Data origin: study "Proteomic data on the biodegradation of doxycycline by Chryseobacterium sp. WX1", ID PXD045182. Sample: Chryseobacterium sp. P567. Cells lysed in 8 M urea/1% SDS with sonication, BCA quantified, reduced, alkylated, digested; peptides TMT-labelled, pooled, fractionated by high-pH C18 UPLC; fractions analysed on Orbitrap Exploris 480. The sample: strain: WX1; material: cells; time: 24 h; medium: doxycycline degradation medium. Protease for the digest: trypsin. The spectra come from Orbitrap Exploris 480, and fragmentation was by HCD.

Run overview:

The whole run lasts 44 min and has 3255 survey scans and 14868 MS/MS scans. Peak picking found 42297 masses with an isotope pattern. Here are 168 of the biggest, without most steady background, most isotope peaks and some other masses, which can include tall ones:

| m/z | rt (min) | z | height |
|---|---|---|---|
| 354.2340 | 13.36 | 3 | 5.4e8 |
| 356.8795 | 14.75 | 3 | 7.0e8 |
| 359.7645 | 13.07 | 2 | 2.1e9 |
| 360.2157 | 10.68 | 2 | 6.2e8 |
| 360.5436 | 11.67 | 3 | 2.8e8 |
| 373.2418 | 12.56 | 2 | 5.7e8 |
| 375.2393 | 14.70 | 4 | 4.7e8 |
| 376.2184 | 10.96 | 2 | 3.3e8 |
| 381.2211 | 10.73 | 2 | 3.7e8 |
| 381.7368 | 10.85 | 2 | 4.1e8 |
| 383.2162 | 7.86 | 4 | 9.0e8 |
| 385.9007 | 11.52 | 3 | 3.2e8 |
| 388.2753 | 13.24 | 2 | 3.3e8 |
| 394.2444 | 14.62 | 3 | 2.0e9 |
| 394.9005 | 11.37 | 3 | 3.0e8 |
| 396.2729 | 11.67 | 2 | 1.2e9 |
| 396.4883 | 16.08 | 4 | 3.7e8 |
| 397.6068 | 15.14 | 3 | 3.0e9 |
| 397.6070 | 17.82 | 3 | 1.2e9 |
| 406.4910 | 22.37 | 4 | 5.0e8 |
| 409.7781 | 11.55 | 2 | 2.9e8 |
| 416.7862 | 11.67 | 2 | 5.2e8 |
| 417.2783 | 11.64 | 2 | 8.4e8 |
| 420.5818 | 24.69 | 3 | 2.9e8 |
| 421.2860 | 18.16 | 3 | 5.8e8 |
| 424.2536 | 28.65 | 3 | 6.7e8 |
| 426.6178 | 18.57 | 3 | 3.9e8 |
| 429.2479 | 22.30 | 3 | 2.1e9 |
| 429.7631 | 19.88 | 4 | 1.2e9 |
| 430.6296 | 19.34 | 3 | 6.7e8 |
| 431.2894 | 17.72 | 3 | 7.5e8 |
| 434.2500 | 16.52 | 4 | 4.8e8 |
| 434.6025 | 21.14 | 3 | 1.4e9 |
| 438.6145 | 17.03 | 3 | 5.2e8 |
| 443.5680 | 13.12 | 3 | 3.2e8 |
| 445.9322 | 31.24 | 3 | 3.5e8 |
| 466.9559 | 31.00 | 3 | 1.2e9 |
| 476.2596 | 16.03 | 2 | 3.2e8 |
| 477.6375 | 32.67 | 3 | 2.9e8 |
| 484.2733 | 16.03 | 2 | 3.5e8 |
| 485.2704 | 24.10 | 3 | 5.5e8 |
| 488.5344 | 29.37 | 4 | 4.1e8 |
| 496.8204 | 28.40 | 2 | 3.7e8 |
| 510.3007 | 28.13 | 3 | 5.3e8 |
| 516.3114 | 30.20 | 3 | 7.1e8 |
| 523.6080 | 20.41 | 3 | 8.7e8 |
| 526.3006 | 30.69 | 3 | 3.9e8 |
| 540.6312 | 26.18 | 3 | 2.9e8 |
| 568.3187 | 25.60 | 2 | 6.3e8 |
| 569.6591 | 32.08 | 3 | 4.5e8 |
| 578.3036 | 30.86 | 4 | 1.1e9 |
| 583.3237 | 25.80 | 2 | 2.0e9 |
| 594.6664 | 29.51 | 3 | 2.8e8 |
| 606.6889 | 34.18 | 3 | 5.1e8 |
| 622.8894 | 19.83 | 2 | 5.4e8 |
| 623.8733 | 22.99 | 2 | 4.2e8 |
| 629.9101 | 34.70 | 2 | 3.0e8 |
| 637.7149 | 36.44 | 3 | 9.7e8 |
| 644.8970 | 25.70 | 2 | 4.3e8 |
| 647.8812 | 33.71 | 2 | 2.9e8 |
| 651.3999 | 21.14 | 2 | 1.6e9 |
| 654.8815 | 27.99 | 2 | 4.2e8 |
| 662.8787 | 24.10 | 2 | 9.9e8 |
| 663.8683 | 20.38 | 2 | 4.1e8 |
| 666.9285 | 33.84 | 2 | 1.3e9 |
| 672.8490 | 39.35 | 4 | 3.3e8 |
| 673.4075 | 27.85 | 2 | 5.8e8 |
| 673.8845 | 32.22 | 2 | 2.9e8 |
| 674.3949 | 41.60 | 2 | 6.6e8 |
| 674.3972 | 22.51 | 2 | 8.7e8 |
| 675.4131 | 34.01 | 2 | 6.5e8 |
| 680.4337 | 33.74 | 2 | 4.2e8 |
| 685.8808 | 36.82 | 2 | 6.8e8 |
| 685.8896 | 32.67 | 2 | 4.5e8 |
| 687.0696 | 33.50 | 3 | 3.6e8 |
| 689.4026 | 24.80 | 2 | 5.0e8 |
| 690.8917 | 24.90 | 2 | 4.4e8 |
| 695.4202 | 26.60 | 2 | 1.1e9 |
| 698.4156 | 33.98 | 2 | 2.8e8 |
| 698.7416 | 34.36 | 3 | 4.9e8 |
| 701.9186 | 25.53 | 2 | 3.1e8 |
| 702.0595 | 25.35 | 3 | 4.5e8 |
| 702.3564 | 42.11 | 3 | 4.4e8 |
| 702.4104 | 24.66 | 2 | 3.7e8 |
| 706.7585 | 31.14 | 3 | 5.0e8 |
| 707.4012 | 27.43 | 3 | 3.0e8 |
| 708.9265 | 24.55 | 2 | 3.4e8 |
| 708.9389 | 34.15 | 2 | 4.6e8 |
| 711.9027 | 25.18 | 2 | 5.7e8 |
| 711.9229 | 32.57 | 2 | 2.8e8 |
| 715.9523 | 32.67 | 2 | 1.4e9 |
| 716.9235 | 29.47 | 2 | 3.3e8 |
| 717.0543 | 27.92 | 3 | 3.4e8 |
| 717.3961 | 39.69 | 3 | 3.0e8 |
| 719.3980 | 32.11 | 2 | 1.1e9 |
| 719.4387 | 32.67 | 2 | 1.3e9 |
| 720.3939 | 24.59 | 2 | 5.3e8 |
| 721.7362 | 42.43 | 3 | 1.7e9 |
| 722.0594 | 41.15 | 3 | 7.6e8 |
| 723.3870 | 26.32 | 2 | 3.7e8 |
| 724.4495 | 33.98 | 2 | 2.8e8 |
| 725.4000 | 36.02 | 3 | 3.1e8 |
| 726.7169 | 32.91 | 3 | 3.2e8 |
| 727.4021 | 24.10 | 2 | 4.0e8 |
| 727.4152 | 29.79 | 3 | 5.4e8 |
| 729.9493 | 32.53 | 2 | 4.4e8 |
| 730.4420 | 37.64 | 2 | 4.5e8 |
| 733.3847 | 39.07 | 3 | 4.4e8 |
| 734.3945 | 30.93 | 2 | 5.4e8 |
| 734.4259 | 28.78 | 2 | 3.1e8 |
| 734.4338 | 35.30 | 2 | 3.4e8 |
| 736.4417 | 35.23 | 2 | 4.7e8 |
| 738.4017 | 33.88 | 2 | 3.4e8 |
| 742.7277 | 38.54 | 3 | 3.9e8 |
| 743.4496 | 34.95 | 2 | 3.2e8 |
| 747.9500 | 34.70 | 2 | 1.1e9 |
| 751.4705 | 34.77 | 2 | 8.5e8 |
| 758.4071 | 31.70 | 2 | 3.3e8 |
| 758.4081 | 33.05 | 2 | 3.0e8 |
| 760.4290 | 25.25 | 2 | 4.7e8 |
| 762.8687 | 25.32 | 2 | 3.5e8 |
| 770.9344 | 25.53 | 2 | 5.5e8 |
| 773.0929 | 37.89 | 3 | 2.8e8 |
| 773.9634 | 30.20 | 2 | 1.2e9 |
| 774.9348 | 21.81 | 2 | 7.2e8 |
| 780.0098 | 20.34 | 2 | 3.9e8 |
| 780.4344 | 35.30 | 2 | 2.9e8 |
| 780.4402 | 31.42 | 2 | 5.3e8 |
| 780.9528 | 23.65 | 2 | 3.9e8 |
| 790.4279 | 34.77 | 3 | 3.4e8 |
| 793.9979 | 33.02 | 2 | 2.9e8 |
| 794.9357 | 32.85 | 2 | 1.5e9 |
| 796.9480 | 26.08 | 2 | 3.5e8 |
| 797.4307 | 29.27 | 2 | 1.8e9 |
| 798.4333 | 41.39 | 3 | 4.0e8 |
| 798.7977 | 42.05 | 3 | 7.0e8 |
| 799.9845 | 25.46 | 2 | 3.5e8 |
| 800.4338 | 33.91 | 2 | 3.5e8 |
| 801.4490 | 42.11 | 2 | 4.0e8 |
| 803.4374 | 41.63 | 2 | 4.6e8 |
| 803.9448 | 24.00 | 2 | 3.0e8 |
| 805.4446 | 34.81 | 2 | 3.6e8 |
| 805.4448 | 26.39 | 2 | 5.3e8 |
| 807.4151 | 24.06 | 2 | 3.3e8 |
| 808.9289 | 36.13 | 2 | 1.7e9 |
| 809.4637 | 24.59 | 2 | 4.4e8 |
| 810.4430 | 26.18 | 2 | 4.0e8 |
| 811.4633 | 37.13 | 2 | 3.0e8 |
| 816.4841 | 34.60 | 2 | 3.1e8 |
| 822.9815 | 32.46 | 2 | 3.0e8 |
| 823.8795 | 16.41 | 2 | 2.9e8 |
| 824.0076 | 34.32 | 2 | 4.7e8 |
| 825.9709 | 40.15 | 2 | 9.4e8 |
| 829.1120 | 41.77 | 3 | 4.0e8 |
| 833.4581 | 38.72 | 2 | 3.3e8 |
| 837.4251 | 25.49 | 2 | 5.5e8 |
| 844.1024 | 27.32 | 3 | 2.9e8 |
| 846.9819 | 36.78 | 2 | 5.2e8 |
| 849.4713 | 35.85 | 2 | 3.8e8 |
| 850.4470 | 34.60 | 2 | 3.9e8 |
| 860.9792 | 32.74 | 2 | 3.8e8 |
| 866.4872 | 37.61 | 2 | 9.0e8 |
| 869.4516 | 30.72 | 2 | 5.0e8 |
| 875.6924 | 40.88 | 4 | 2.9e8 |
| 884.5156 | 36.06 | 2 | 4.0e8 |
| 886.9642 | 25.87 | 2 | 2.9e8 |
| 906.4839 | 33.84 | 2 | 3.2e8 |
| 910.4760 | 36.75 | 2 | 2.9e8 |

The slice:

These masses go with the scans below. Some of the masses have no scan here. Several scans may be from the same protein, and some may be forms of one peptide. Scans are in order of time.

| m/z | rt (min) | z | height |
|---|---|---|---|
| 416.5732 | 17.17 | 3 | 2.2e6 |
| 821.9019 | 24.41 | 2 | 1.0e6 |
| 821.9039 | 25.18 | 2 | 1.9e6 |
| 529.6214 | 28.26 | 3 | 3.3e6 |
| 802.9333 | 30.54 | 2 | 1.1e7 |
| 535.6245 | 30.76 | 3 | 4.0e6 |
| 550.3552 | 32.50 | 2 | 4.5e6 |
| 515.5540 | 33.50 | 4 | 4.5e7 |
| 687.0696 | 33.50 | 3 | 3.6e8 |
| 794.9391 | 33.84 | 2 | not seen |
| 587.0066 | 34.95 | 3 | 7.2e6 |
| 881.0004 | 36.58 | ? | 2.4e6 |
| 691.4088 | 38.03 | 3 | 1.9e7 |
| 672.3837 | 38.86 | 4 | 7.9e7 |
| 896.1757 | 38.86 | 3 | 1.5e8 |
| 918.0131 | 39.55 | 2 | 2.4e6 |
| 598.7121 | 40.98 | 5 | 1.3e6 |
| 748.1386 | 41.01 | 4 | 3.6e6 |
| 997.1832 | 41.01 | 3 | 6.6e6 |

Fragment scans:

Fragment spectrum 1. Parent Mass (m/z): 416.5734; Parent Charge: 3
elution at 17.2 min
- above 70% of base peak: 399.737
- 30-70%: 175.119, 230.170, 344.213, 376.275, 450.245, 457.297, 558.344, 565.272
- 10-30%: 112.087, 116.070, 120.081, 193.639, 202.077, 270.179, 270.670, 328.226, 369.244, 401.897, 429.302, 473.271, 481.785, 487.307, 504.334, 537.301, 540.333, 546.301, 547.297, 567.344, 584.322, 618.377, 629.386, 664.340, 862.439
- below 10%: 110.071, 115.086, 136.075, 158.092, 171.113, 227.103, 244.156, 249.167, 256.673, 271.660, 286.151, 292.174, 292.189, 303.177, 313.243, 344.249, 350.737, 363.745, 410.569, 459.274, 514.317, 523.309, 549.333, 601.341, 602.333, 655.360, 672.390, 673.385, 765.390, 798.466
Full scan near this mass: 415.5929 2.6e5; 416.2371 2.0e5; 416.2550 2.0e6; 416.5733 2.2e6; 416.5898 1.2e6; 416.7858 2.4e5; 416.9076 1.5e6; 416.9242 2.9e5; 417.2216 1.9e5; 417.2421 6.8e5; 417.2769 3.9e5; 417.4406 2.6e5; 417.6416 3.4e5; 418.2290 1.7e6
Best candidate: (+229.16)-RPTVDFQR
Chance of being right: 0.99
Protein: TonB-dependent siderophore receptor (EU348_12360, A0A411DNI3, Chryseobacterium indologenes)
Interpreted peaks:
112.087  imm. R-NH3
120.081  imm. F
158.092  y1-NH3+
175.119  y1+
193.639  b1++
230.170  whole tag
286.151  y2-NH3+
303.177  y2+
399.737  b5++
410.569  p-H2O+++
450.245  y3+
473.271  b6++
537.301  b7++
565.272  y4+
567.344  b3-NH3+
664.340  y5+
765.390  y6+
798.466  b5+
862.439  y7+

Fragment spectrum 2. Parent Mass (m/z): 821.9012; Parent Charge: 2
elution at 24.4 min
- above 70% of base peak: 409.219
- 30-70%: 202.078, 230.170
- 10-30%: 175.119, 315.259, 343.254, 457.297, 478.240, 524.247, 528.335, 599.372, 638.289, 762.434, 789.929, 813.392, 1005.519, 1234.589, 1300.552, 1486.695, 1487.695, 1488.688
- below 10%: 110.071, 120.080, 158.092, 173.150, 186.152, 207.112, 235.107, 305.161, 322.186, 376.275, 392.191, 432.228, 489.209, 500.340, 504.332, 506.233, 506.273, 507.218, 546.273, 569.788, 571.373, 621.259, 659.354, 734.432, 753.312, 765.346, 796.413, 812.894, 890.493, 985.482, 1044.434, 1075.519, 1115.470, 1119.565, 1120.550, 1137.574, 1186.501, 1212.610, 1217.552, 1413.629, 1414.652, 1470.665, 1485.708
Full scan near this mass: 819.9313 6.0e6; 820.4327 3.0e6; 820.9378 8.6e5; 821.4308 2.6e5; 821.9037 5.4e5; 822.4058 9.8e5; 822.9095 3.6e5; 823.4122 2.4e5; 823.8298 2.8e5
Best candidate: (+229.16)-LNAAYQN(+0.98)NN(+0.98)SFR
Chance of being right: 0.99
Protein: TonB-dependent siderophore receptor (EU348_12360, A0A411DNI3, Chryseobacterium indologenes)
Interpreted peaks:
120.080  imm. F
158.092  y1-NH3+
175.119  y1+
207.112  internal AY-CO
230.170  whole tag
235.107  internal AY
305.161  y2-NH3+
315.259  a1+
322.186  y2+
343.254  b1+
392.191  y3-NH3+
409.219  y3+
457.297  b2+
500.340  a3+
506.233  y4-H2O+
507.218  y4-NH3+
524.247  y4+
528.335  b3+
571.373  a4+
599.372  b4+
621.259  y5-NH3+
638.289  y5+
753.312  y6+
762.434  b5+
812.894  p-H2O++
813.392  p-NH3++
890.493  b6+
1005.519  b7+
1044.434  y8+
1115.470  y9+
1119.565  b8+
1186.501  y10+
1217.552  b9-NH3+
1234.589  b9+
1300.552  y11+

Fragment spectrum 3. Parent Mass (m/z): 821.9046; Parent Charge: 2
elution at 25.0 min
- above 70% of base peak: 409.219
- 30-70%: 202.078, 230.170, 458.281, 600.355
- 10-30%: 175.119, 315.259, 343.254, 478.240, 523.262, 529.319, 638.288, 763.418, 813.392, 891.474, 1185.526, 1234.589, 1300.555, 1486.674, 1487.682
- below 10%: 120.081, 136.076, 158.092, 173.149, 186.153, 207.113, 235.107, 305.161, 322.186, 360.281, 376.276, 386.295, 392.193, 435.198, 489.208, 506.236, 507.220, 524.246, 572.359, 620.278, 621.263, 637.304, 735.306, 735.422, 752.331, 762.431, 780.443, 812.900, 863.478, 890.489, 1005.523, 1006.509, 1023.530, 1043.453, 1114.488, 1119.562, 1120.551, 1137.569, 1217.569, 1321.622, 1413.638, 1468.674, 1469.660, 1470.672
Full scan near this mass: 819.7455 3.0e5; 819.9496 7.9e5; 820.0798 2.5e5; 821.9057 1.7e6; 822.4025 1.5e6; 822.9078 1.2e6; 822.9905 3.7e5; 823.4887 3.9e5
Same precursor as scan 2. A modification may sit on another residue here, which would move the fragments between the two sites. Recurring here: that scan's b8+, b9+, y1+, y2+, y3+, y4+, y5+ and y11+.
Best candidate: (+229.16)-LN(+0.98)AAYQNNN(+0.98)SFR
Chance of being right: 0.98
Protein: TonB-dependent siderophore receptor (EU348_12360, A0A411DNI3, Chryseobacterium indologenes)
Interpreted peaks:
120.081  imm. F
136.076  imm. Y
158.092  y1-NH3+
175.119  y1+
207.113  internal AY-CO
230.170  whole tag
235.107  internal AY
305.161  y2-NH3+
315.259  a1+
322.186  y2+
343.254  b1+
392.193  y3-NH3+
409.219  y3+
458.281  b2+
506.236  y4-H2O+
507.220  y4-NH3+
524.246  y4+
529.319  b3+
572.359  a4+
600.355  b4+
620.278  y5-H2O+
621.263  y5-NH3+
638.288  y5+
735.306  y6-NH3+
735.422  a5+
752.331  y6+
763.418  b5+
812.900  p-H2O++
813.392  p-NH3++
863.478  a6+
891.474  b6+
1005.523  b7+
1043.453  y8+
1114.488  y9+
1119.562  b8+
1185.526  y10+
1217.569  b9-NH3+
1234.589  b9+
1300.555  y11+
1321.622  b10+

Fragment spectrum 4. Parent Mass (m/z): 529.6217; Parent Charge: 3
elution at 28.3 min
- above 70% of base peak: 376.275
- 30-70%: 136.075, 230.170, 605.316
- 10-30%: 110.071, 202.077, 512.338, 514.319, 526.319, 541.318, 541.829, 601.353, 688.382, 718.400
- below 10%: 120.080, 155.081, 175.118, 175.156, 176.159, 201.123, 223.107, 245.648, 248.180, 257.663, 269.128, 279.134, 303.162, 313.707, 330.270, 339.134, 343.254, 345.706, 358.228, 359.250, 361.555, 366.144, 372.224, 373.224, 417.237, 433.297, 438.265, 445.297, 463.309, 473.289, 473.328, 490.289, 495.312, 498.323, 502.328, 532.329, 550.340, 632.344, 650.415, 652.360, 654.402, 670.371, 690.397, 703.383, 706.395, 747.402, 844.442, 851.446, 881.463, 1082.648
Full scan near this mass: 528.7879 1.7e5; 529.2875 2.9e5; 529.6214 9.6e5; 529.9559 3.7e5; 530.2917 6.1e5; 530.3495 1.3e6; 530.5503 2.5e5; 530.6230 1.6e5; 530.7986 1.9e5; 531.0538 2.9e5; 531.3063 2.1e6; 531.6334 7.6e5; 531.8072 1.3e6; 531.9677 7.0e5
Best candidate: not identified

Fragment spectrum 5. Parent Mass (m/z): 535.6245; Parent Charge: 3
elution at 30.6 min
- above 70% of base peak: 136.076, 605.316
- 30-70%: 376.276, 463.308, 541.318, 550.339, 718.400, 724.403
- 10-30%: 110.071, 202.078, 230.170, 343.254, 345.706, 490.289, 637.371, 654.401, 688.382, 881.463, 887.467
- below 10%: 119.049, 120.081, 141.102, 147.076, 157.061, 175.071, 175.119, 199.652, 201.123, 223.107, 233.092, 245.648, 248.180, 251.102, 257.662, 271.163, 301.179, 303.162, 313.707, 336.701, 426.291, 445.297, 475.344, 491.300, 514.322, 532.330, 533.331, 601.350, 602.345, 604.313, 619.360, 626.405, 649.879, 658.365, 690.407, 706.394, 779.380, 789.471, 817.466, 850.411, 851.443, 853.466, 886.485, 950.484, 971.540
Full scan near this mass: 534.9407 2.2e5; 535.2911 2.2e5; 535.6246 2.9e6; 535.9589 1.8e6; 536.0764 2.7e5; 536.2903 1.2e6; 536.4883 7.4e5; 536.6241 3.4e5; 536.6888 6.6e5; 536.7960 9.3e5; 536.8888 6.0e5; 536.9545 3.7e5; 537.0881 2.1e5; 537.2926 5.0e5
Best candidate: (+229.16)-LM(+15.99)DIYSSSSK(+229.16)
Chance of being right: 0.99
Protein: Small ribosomal subunit protein uS10 (rpsJ, A0A0N0ZUR8, Chryseobacterium indologenes)
Interpreted peaks:
136.076  imm. Y
147.076  internal SS-CO
157.061  internal SS-H2O
175.071  internal SS
223.107  internal YS-CO
230.170  whole tag
233.092  internal YS-H2O
251.102  internal YS
343.254  b1+
376.276  y1+
426.291  b2-CH4SO+
445.297  y2-H2O+
463.308  y2+
490.289  b2+
532.330  y3-H2O+
541.318  b3-CH4SO+
550.339  y3+
605.316  b3+
619.360  y4-H2O+
637.371  y4+
654.401  b4-CH4SO+
690.407  a4+
706.394  y5-H2O+
718.400  b4+
724.403  y5+
817.466  b5-CH4SO+
853.466  a5+
881.463  b5+
887.467  y6+
950.484  b6-H2O+

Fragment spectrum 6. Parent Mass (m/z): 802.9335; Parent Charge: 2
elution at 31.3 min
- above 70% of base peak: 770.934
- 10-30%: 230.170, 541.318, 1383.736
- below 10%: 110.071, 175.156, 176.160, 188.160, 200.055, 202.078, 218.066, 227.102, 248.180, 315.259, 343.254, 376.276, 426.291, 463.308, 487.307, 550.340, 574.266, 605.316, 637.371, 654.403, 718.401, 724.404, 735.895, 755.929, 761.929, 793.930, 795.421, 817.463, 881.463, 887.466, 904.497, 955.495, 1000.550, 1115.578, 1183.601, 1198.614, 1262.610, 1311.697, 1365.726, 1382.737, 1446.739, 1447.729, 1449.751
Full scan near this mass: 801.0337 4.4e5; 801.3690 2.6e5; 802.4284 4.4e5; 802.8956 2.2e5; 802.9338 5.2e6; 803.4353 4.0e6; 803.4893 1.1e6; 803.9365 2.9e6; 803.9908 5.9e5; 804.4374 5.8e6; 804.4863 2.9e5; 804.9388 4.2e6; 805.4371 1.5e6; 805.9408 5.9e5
The same neutral mass as scan 5, at another charge. Shared peaks include scan 5's b4+, b5+, y1+, y2+, y3+, y4+, y5+ and y6+.
Best candidate: (+229.16)-LM(+15.99)DIYSSSSK(+229.16)
Chance of being right: 0.99
Protein: Small ribosomal subunit protein uS10 (rpsJ, A0A0N0ZUR8, Chryseobacterium indologenes)
Interpreted peaks:
230.170  whole tag
315.259  a1+
343.254  b1+
376.276  y1+
426.291  b2-CH4SO+
463.308  y2+
541.318  b3-CH4SO+
550.340  y3+
605.316  b3+
637.371  y4+
654.403  b4-CH4SO+
718.401  b4+
724.404  y5+
770.934  p-CH4SO++
793.930  p-H2O++
817.463  b5-CH4SO+
881.463  b5+
887.466  y6+
904.497  b6-CH4SO+
1000.550  y7+
1115.578  y8+
1198.614  y9-CH4SO+
1262.610  y9+

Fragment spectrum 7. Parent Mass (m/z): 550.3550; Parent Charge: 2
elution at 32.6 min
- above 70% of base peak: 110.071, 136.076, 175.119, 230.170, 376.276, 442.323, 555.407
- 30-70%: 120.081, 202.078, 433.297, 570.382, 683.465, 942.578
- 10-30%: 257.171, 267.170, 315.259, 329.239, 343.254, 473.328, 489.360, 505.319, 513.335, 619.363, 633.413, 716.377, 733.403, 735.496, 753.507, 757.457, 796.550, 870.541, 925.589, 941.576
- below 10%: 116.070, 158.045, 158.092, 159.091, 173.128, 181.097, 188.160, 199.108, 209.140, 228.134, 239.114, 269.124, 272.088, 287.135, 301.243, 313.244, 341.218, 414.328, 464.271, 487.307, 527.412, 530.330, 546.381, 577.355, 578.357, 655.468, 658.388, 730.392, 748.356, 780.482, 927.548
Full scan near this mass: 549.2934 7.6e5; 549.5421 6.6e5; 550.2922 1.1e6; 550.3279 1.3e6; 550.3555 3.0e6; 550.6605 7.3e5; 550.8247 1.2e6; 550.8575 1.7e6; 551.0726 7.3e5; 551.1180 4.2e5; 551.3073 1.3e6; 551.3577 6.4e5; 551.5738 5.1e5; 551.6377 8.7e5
Best candidate: (+229.16)-LVQIIER
Chance of being right: 0.99
Protein: Aminodeoxychorismate/anthranilate synthase component II (EG352_22435, A0A4U8VUJ5, Chryseobacterium indologenes)
Interpreted peaks:
158.092  y1-NH3+
175.119  y1+
230.170  whole tag
287.135  y2-NH3+
315.259  a1+
341.218  internal VQI
343.254  b1+
414.328  a2+
442.323  b2+
530.330  y4+
570.382  b3+
655.468  a4+
658.388  y5+
683.465  b4+
757.457  y6+
796.550  b5+
925.589  b6+

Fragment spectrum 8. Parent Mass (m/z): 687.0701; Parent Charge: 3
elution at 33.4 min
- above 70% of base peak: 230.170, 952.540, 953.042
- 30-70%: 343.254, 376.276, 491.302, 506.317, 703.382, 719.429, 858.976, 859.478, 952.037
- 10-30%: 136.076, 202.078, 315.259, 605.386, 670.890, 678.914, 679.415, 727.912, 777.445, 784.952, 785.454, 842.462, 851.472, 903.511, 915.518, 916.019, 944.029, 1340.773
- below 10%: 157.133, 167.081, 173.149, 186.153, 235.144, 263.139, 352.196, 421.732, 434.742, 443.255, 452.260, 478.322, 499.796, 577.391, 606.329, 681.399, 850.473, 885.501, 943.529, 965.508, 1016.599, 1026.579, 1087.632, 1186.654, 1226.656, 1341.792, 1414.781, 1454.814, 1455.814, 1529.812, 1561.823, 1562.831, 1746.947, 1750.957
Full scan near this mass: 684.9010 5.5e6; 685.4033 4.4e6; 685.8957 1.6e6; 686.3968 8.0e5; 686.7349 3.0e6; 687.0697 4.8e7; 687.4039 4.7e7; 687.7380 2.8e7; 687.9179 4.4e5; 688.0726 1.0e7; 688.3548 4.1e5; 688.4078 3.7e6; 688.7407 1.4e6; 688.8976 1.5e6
Best candidate: (+229.16)-IYVNPSIAIRPDDK(+229.16)
Chance of being right: 0.99
Protein: TonB-dependent siderophore receptor (EU348_12360, A0A411DNI3, Chryseobacterium indologenes)
Interpreted peaks:
136.076  imm. Y
230.170  whole tag
235.144  internal YV-CO
263.139  internal YV
315.259  a1+
343.254  b1+
352.196  y4++
376.276  y1+
421.732  y5-NH3++
478.322  a2+
491.302  y2+
506.317  b2+
577.391  a3+
605.386  b3+
606.329  y3+
670.890  y10++
678.914  b10++
679.415  b10++ iso1
681.399  p-NH3+++
703.382  y4+
719.429  b4+
727.912  y11++
777.445  y12++
784.952  b12++
785.454  b12++ iso1
842.462  b13++
858.976  y13++
859.478  y5+
885.501  b6-H2O+
903.511  b6+
1016.599  b7+
1026.579  y7-NH3+
1087.632  b8+
1340.773  y10+
1454.814  y11+
1455.814  y11+ iso1

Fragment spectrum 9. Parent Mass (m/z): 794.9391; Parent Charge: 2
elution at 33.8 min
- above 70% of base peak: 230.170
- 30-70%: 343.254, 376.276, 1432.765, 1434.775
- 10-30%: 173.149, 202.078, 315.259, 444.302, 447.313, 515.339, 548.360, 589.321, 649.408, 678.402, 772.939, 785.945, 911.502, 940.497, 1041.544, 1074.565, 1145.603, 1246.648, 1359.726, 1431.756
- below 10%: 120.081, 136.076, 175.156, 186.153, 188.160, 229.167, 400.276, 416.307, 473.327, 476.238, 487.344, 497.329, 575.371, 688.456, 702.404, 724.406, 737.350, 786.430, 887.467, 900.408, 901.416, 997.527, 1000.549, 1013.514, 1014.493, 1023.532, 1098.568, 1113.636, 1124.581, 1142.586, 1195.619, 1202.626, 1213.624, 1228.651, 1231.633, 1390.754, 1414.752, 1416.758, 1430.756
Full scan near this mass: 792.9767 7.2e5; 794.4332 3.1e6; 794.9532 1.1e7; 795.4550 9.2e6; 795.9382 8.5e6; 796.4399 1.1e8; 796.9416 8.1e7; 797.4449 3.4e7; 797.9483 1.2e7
Relative to scan 5, this peptide measures about 15.99 Da lighter. Shared peaks include that scan's b1+, y1+, y5+ and y6+. Moved by the same mass: scan 5's b3+ to 589.321, b4+ to 702.404.
Best candidate: (+229.16)-LMDIYSSSSK(+229.16)
Chance of being right: 0.98
Protein: Small ribosomal subunit protein uS10 (rpsJ, A0A0N0ZUR8, Chryseobacterium indologenes)
Interpreted peaks:
136.076  imm. Y
230.170  whole tag
315.259  a1+
343.254  b1+
376.276  y1+
589.321  b3+
702.404  b4+
724.406  y5+
786.430  p-NH3++
887.467  y6+
1000.549  y7+

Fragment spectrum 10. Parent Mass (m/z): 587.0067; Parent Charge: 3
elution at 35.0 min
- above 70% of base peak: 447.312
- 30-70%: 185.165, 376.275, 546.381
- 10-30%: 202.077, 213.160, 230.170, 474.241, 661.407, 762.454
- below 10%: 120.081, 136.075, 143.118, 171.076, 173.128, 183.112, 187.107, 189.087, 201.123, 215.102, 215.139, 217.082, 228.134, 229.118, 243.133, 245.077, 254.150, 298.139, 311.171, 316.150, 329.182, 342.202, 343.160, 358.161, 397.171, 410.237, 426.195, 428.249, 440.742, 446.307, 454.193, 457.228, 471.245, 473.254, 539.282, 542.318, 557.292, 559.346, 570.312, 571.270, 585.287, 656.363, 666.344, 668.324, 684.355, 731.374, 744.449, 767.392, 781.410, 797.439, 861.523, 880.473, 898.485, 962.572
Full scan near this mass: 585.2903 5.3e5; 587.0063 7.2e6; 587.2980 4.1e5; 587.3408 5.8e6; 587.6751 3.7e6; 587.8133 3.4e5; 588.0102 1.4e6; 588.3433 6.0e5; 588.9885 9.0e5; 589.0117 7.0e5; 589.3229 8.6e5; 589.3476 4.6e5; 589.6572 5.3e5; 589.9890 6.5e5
Best candidate: VIEDLGGLTVTDVAK(+229.16)
Chance of being right: 0.99
Protein: TonB-dependent siderophore receptor (EU348_12360, A0A411DNI3, Chryseobacterium indologenes)
Interpreted peaks:
173.128  internal TV-CO
183.112  internal TV-H2O
185.165  a2+
187.107  internal DV-CO
189.087  internal TD-CO
201.123  internal TV
213.160  b2+
215.102  internal DV
215.139  internal LT
217.082  internal TD
228.134  internal LGG
229.118  internal DL
230.170  whole tag
243.133  internal IE
245.077  internal ED
298.139  internal VTD-H2O
316.150  internal VTD
329.182  internal GGLT
342.202  b3+
343.160  internal DLGG
358.161  internal IED
376.275  y1+
447.312  y2+
457.228  b4+
471.245  internal IEDL
542.318  a5+
546.381  y3+
570.312  b5+
656.363  a7+
661.407  y4+
666.344  b7-H2O+
684.355  b7+
744.449  y5-H2O+
762.454  y5+
797.439  b8+
861.523  y6+
880.473  b9-H2O+
898.485  b9+
962.572  y7+

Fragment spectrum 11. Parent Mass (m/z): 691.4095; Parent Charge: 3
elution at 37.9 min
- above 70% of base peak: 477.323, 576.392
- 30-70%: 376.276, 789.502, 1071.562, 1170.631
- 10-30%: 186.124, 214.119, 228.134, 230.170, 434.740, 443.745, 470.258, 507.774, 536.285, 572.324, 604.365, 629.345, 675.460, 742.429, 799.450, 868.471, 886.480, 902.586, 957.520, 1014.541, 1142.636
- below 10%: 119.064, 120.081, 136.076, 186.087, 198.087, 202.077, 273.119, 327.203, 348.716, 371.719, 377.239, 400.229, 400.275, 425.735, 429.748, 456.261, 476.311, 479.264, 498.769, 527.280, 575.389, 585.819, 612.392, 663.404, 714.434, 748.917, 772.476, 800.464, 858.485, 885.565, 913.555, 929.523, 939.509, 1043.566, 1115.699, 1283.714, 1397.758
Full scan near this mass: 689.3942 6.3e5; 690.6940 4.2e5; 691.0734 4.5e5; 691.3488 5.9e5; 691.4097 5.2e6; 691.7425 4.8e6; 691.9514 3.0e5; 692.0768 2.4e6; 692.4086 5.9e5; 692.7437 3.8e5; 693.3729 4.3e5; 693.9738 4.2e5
Best candidate: (+229.16)-GIGDGLGSAGGVINVVTK(+229.16)
Chance of being right: 0.99
Protein: TonB-dependent siderophore receptor (EU348_12360, A0A411DNI3, Chryseobacterium indologenes)
Interpreted peaks:
186.087  internal AGG
186.124  internal NV-CO
214.119  internal NV
228.134  internal IN
230.170  whole tag
273.119  internal GSAG
327.203  internal VIN
376.276  y1+
400.275  b2+
477.323  y2+
572.324  b4+
576.392  y3+
629.345  b5+
675.460  y4+
714.434  a6+
742.429  b6+
772.476  y5-NH3+
789.502  y5+
799.450  b7+
858.485  a8+
868.471  b8-H2O+
885.565  y6-NH3+
886.480  b8+
902.586  y6+
929.523  a9+
939.509  b9-H2O+
957.520  b9+
1014.541  b10+
1043.566  a11+
1071.562  b11+
1115.699  y9+
1142.636  a12+
1170.631  b12+
1283.714  b13+
1397.758  b14+

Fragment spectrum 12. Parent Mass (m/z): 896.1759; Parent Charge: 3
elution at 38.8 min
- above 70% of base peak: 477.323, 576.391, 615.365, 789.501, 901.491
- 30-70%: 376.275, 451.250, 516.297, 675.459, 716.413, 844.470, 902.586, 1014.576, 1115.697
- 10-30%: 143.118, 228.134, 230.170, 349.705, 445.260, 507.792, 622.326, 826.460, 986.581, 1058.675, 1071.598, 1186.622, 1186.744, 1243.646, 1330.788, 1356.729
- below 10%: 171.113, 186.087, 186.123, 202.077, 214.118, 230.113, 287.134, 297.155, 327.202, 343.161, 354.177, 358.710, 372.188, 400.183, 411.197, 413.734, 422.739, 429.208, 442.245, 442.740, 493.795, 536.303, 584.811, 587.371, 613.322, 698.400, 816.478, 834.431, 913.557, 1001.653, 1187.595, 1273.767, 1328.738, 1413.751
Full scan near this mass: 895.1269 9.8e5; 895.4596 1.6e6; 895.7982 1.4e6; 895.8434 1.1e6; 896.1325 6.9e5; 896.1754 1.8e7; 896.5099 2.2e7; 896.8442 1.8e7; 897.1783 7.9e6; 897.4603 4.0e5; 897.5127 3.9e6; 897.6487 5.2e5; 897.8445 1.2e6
Against scan 11, this peptide measures about 614.30 Da heavier. The peaks in common include scan 11's y1+, y2+, y3+, y4+, y5+, y6+ and y9+. Shifted by that mass: that scan's b2+ to 1014.576 (b9+ here), b4+ to 1186.622 (b11+ here), b5+ to 1243.646 (b12+ here), b6+ to 1356.729 (b13+ here), b7+ to 1413.751 (b14+ here).
Best candidate: (+229.16)-GSAAVTQGIGDGLGSAGGVINVVTK(+229.16)
Chance of being right: 0.99
Protein: TonB-dependent siderophore receptor (EU348_12360, A0A411DNI3, Chryseobacterium indologenes)
Interpreted peaks:
143.118  internal AV-CO
171.113  internal AV
186.087  internal QG
186.123  internal NV-CO
214.118  internal NV
228.134  internal IN
230.113  internal TQ
230.170  whole tag
287.134  internal TQG
327.202  internal VIN
343.161  internal GIGD
376.275  y1+
445.260  b3+
477.323  y2+
516.297  b4+
576.391  y3+
587.371  a5+
615.365  b5+
675.459  y4+
698.400  b6-H2O+
716.413  b6+
789.501  y5+
816.478  a7+
826.460  b7-H2O+
844.470  b7+
901.491  b8+
902.586  y6+
986.581  a9+
1001.653  y7+
1014.576  b9+
1058.675  y8+
1071.598  b10+
1115.697  y9+
1186.622  b11+
1186.744  y10+
1243.646  b12+
1273.767  y11+
1328.738  a13+
1330.788  y12+
1356.729  b13+
1413.751  b14+

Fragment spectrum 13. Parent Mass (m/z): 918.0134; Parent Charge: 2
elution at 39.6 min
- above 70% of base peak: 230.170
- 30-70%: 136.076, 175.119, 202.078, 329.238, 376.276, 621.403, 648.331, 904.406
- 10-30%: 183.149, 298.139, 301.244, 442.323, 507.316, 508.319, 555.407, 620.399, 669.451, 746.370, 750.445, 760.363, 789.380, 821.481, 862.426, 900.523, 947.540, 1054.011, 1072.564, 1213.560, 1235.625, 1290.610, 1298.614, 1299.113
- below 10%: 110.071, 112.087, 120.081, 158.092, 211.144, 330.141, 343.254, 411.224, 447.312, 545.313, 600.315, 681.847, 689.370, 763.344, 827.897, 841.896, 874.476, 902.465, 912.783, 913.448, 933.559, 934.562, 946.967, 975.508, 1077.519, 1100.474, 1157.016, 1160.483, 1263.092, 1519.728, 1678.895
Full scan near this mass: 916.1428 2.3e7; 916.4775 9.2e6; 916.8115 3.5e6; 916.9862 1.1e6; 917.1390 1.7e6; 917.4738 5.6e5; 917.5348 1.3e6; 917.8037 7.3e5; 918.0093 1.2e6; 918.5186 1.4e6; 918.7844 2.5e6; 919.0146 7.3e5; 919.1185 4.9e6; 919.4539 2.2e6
Best candidate: (+229.16)-ISDEDLPEFIAK(+229.16)
Chance of being right: 0.80
Runners-up: none of these [0.20]
Protein: Shikimate kinase (aroK, A0A4U8VPM9, Chryseobacterium indologenes), if the peptide is right
Interpreted peaks:
120.081  imm. F
230.170  whole tag
343.254  b1+
376.276  y1+
447.312  y2+
545.313  b3+
789.380  b5+
874.476  a6+
902.465  b6+
933.559  y6+

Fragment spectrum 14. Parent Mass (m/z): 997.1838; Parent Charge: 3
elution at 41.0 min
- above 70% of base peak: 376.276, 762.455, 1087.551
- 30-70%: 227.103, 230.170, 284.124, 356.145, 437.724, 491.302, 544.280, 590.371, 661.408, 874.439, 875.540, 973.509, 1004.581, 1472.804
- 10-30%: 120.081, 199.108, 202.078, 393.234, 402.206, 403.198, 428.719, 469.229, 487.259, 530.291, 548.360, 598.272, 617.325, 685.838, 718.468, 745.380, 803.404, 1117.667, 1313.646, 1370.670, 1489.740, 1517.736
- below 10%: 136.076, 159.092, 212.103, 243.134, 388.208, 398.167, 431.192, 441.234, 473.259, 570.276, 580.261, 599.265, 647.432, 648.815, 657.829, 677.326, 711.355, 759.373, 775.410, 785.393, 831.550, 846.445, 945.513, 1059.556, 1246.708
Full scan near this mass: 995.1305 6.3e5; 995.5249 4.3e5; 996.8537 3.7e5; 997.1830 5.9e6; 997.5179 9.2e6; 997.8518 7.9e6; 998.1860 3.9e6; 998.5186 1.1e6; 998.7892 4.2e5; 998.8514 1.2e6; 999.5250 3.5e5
Best candidate: (+229.16)-YHSWAVNPEGFPEELEITAVDK(+229.16)
Chance of being right: 0.99
Protein: Aminodeoxychorismate/anthranilate synthase component II (EG352_22435, A0A4U8VUJ5, Chryseobacterium indologenes)
Interpreted peaks:
120.081  imm. F
136.076  imm. Y
159.092  imm. W
199.108  internal PE-CO
212.103  internal NP
227.103  internal PE
230.170  whole tag
243.134  internal EL
284.124  internal PEG
356.145  internal PEE
376.276  y1+
393.234  b1+
398.167  internal NPEG
402.206  b4++
428.719  b5-H2O++
431.192  internal PEGF
437.724  b5++
469.229  internal PEEL
487.259  b6++
491.302  y2+
530.291  b2+
544.280  b7++
590.371  y3+
598.272  internal PEELE
617.325  b3+
648.815  b9-NH3++
661.408  y4+
677.326  b10-NH3++
685.838  b10++
711.355  internal PEELEI
759.373  b11++
762.455  y5+
775.410  a4+
785.393  b4-H2O+
803.404  b4+
846.445  a5+
874.439  b5+
875.540  y6+
945.513  a6+
973.509  b6+
1004.581  y7+
1059.556  a7+
1087.551  b7+
1117.667  y8+
1246.708  y9+
1313.646  b9+
1370.670  b10+
1472.804  y11+
1489.740  a11+
1517.736  b11+

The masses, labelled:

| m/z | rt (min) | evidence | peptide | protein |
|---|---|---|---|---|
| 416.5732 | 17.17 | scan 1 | (+229.16)-RPTVDFQR | TonB-dependent siderophore receptor (A0A411DNI3) |
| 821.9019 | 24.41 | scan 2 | (+229.16)-LNAAYQN(+0.98)NN(+0.98)SFR | TonB-dependent siderophore receptor (A0A411DNI3) |
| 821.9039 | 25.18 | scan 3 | (+229.16)-LN(+0.98)AAYQNNN(+0.98)SFR | TonB-dependent siderophore receptor (A0A411DNI3) |
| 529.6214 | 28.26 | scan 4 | unlabelled | - |
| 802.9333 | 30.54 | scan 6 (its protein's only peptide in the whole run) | (+229.16)-LM(+15.99)DIYSSSSK(+229.16) | rpsJ (rests on one peptide) |
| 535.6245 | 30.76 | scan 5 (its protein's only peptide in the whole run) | (+229.16)-LM(+15.99)DIYSSSSK(+229.16) | rpsJ (rests on one peptide) |
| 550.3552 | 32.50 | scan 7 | (+229.16)-LVQIIER | Aminodeoxychorismate/anthranilate synthase component II (A0A4U8VUJ5) |
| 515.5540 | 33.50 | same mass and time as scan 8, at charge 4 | (+229.16)-IYVNPSIAIRPDDK(+229.16) | TonB-dependent siderophore receptor (A0A411DNI3) |
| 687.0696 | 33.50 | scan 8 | (+229.16)-IYVNPSIAIRPDDK(+229.16) | TonB-dependent siderophore receptor (A0A411DNI3) |
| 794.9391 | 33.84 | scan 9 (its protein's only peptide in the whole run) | (+229.16)-LMDIYSSSSK(+229.16) | rpsJ (rests on one peptide) |
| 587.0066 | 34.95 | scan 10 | VIEDLGGLTVTDVAK(+229.16) | TonB-dependent siderophore receptor (A0A411DNI3) |
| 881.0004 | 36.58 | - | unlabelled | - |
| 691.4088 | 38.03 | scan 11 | (+229.16)-GIGDGLGSAGGVINVVTK(+229.16) | TonB-dependent siderophore receptor (A0A411DNI3) |
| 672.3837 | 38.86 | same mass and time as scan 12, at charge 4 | (+229.16)-GSAAVTQGIGDGLGSAGGVINVVTK(+229.16) | TonB-dependent siderophore receptor (A0A411DNI3) |
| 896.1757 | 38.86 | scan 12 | (+229.16)-GSAAVTQGIGDGLGSAGGVINVVTK(+229.16) | TonB-dependent siderophore receptor (A0A411DNI3) |
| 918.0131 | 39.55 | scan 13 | (+229.16)-ISDEDLPEFIAK(+229.16) (uncertain) | aroK, if the peptide is right |
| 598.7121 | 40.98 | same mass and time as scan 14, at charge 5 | (+229.16)-YHSWAVNPEGFPEELEITAVDK(+229.16) | Aminodeoxychorismate/anthranilate synthase component II (A0A4U8VUJ5) |
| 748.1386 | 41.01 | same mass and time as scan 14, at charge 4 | (+229.16)-YHSWAVNPEGFPEELEITAVDK(+229.16) | Aminodeoxychorismate/anthranilate synthase component II (A0A4U8VUJ5) |
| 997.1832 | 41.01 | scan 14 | (+229.16)-YHSWAVNPEGFPEELEITAVDK(+229.16) | Aminodeoxychorismate/anthranilate synthase component II (A0A4U8VUJ5) |

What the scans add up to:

- Scans 1, 2, 3, 8, 10, 11 and 12: 6 peptides of TonB-dependent siderophore receptor (EU348_12360, A0A411DNI3, Chryseobacterium indologenes). These scans cover residues 72-86, 145-169, 190-197, 209-220 and 228-241 of its 723 residues.
- Scans 7 and 14: 2 peptides of Aminodeoxychorismate/anthranilate synthase component II (EG352_22435, A0A4U8VUJ5, Chryseobacterium indologenes). These scans cover residues 27-33 and 140-161 of its 200 residues.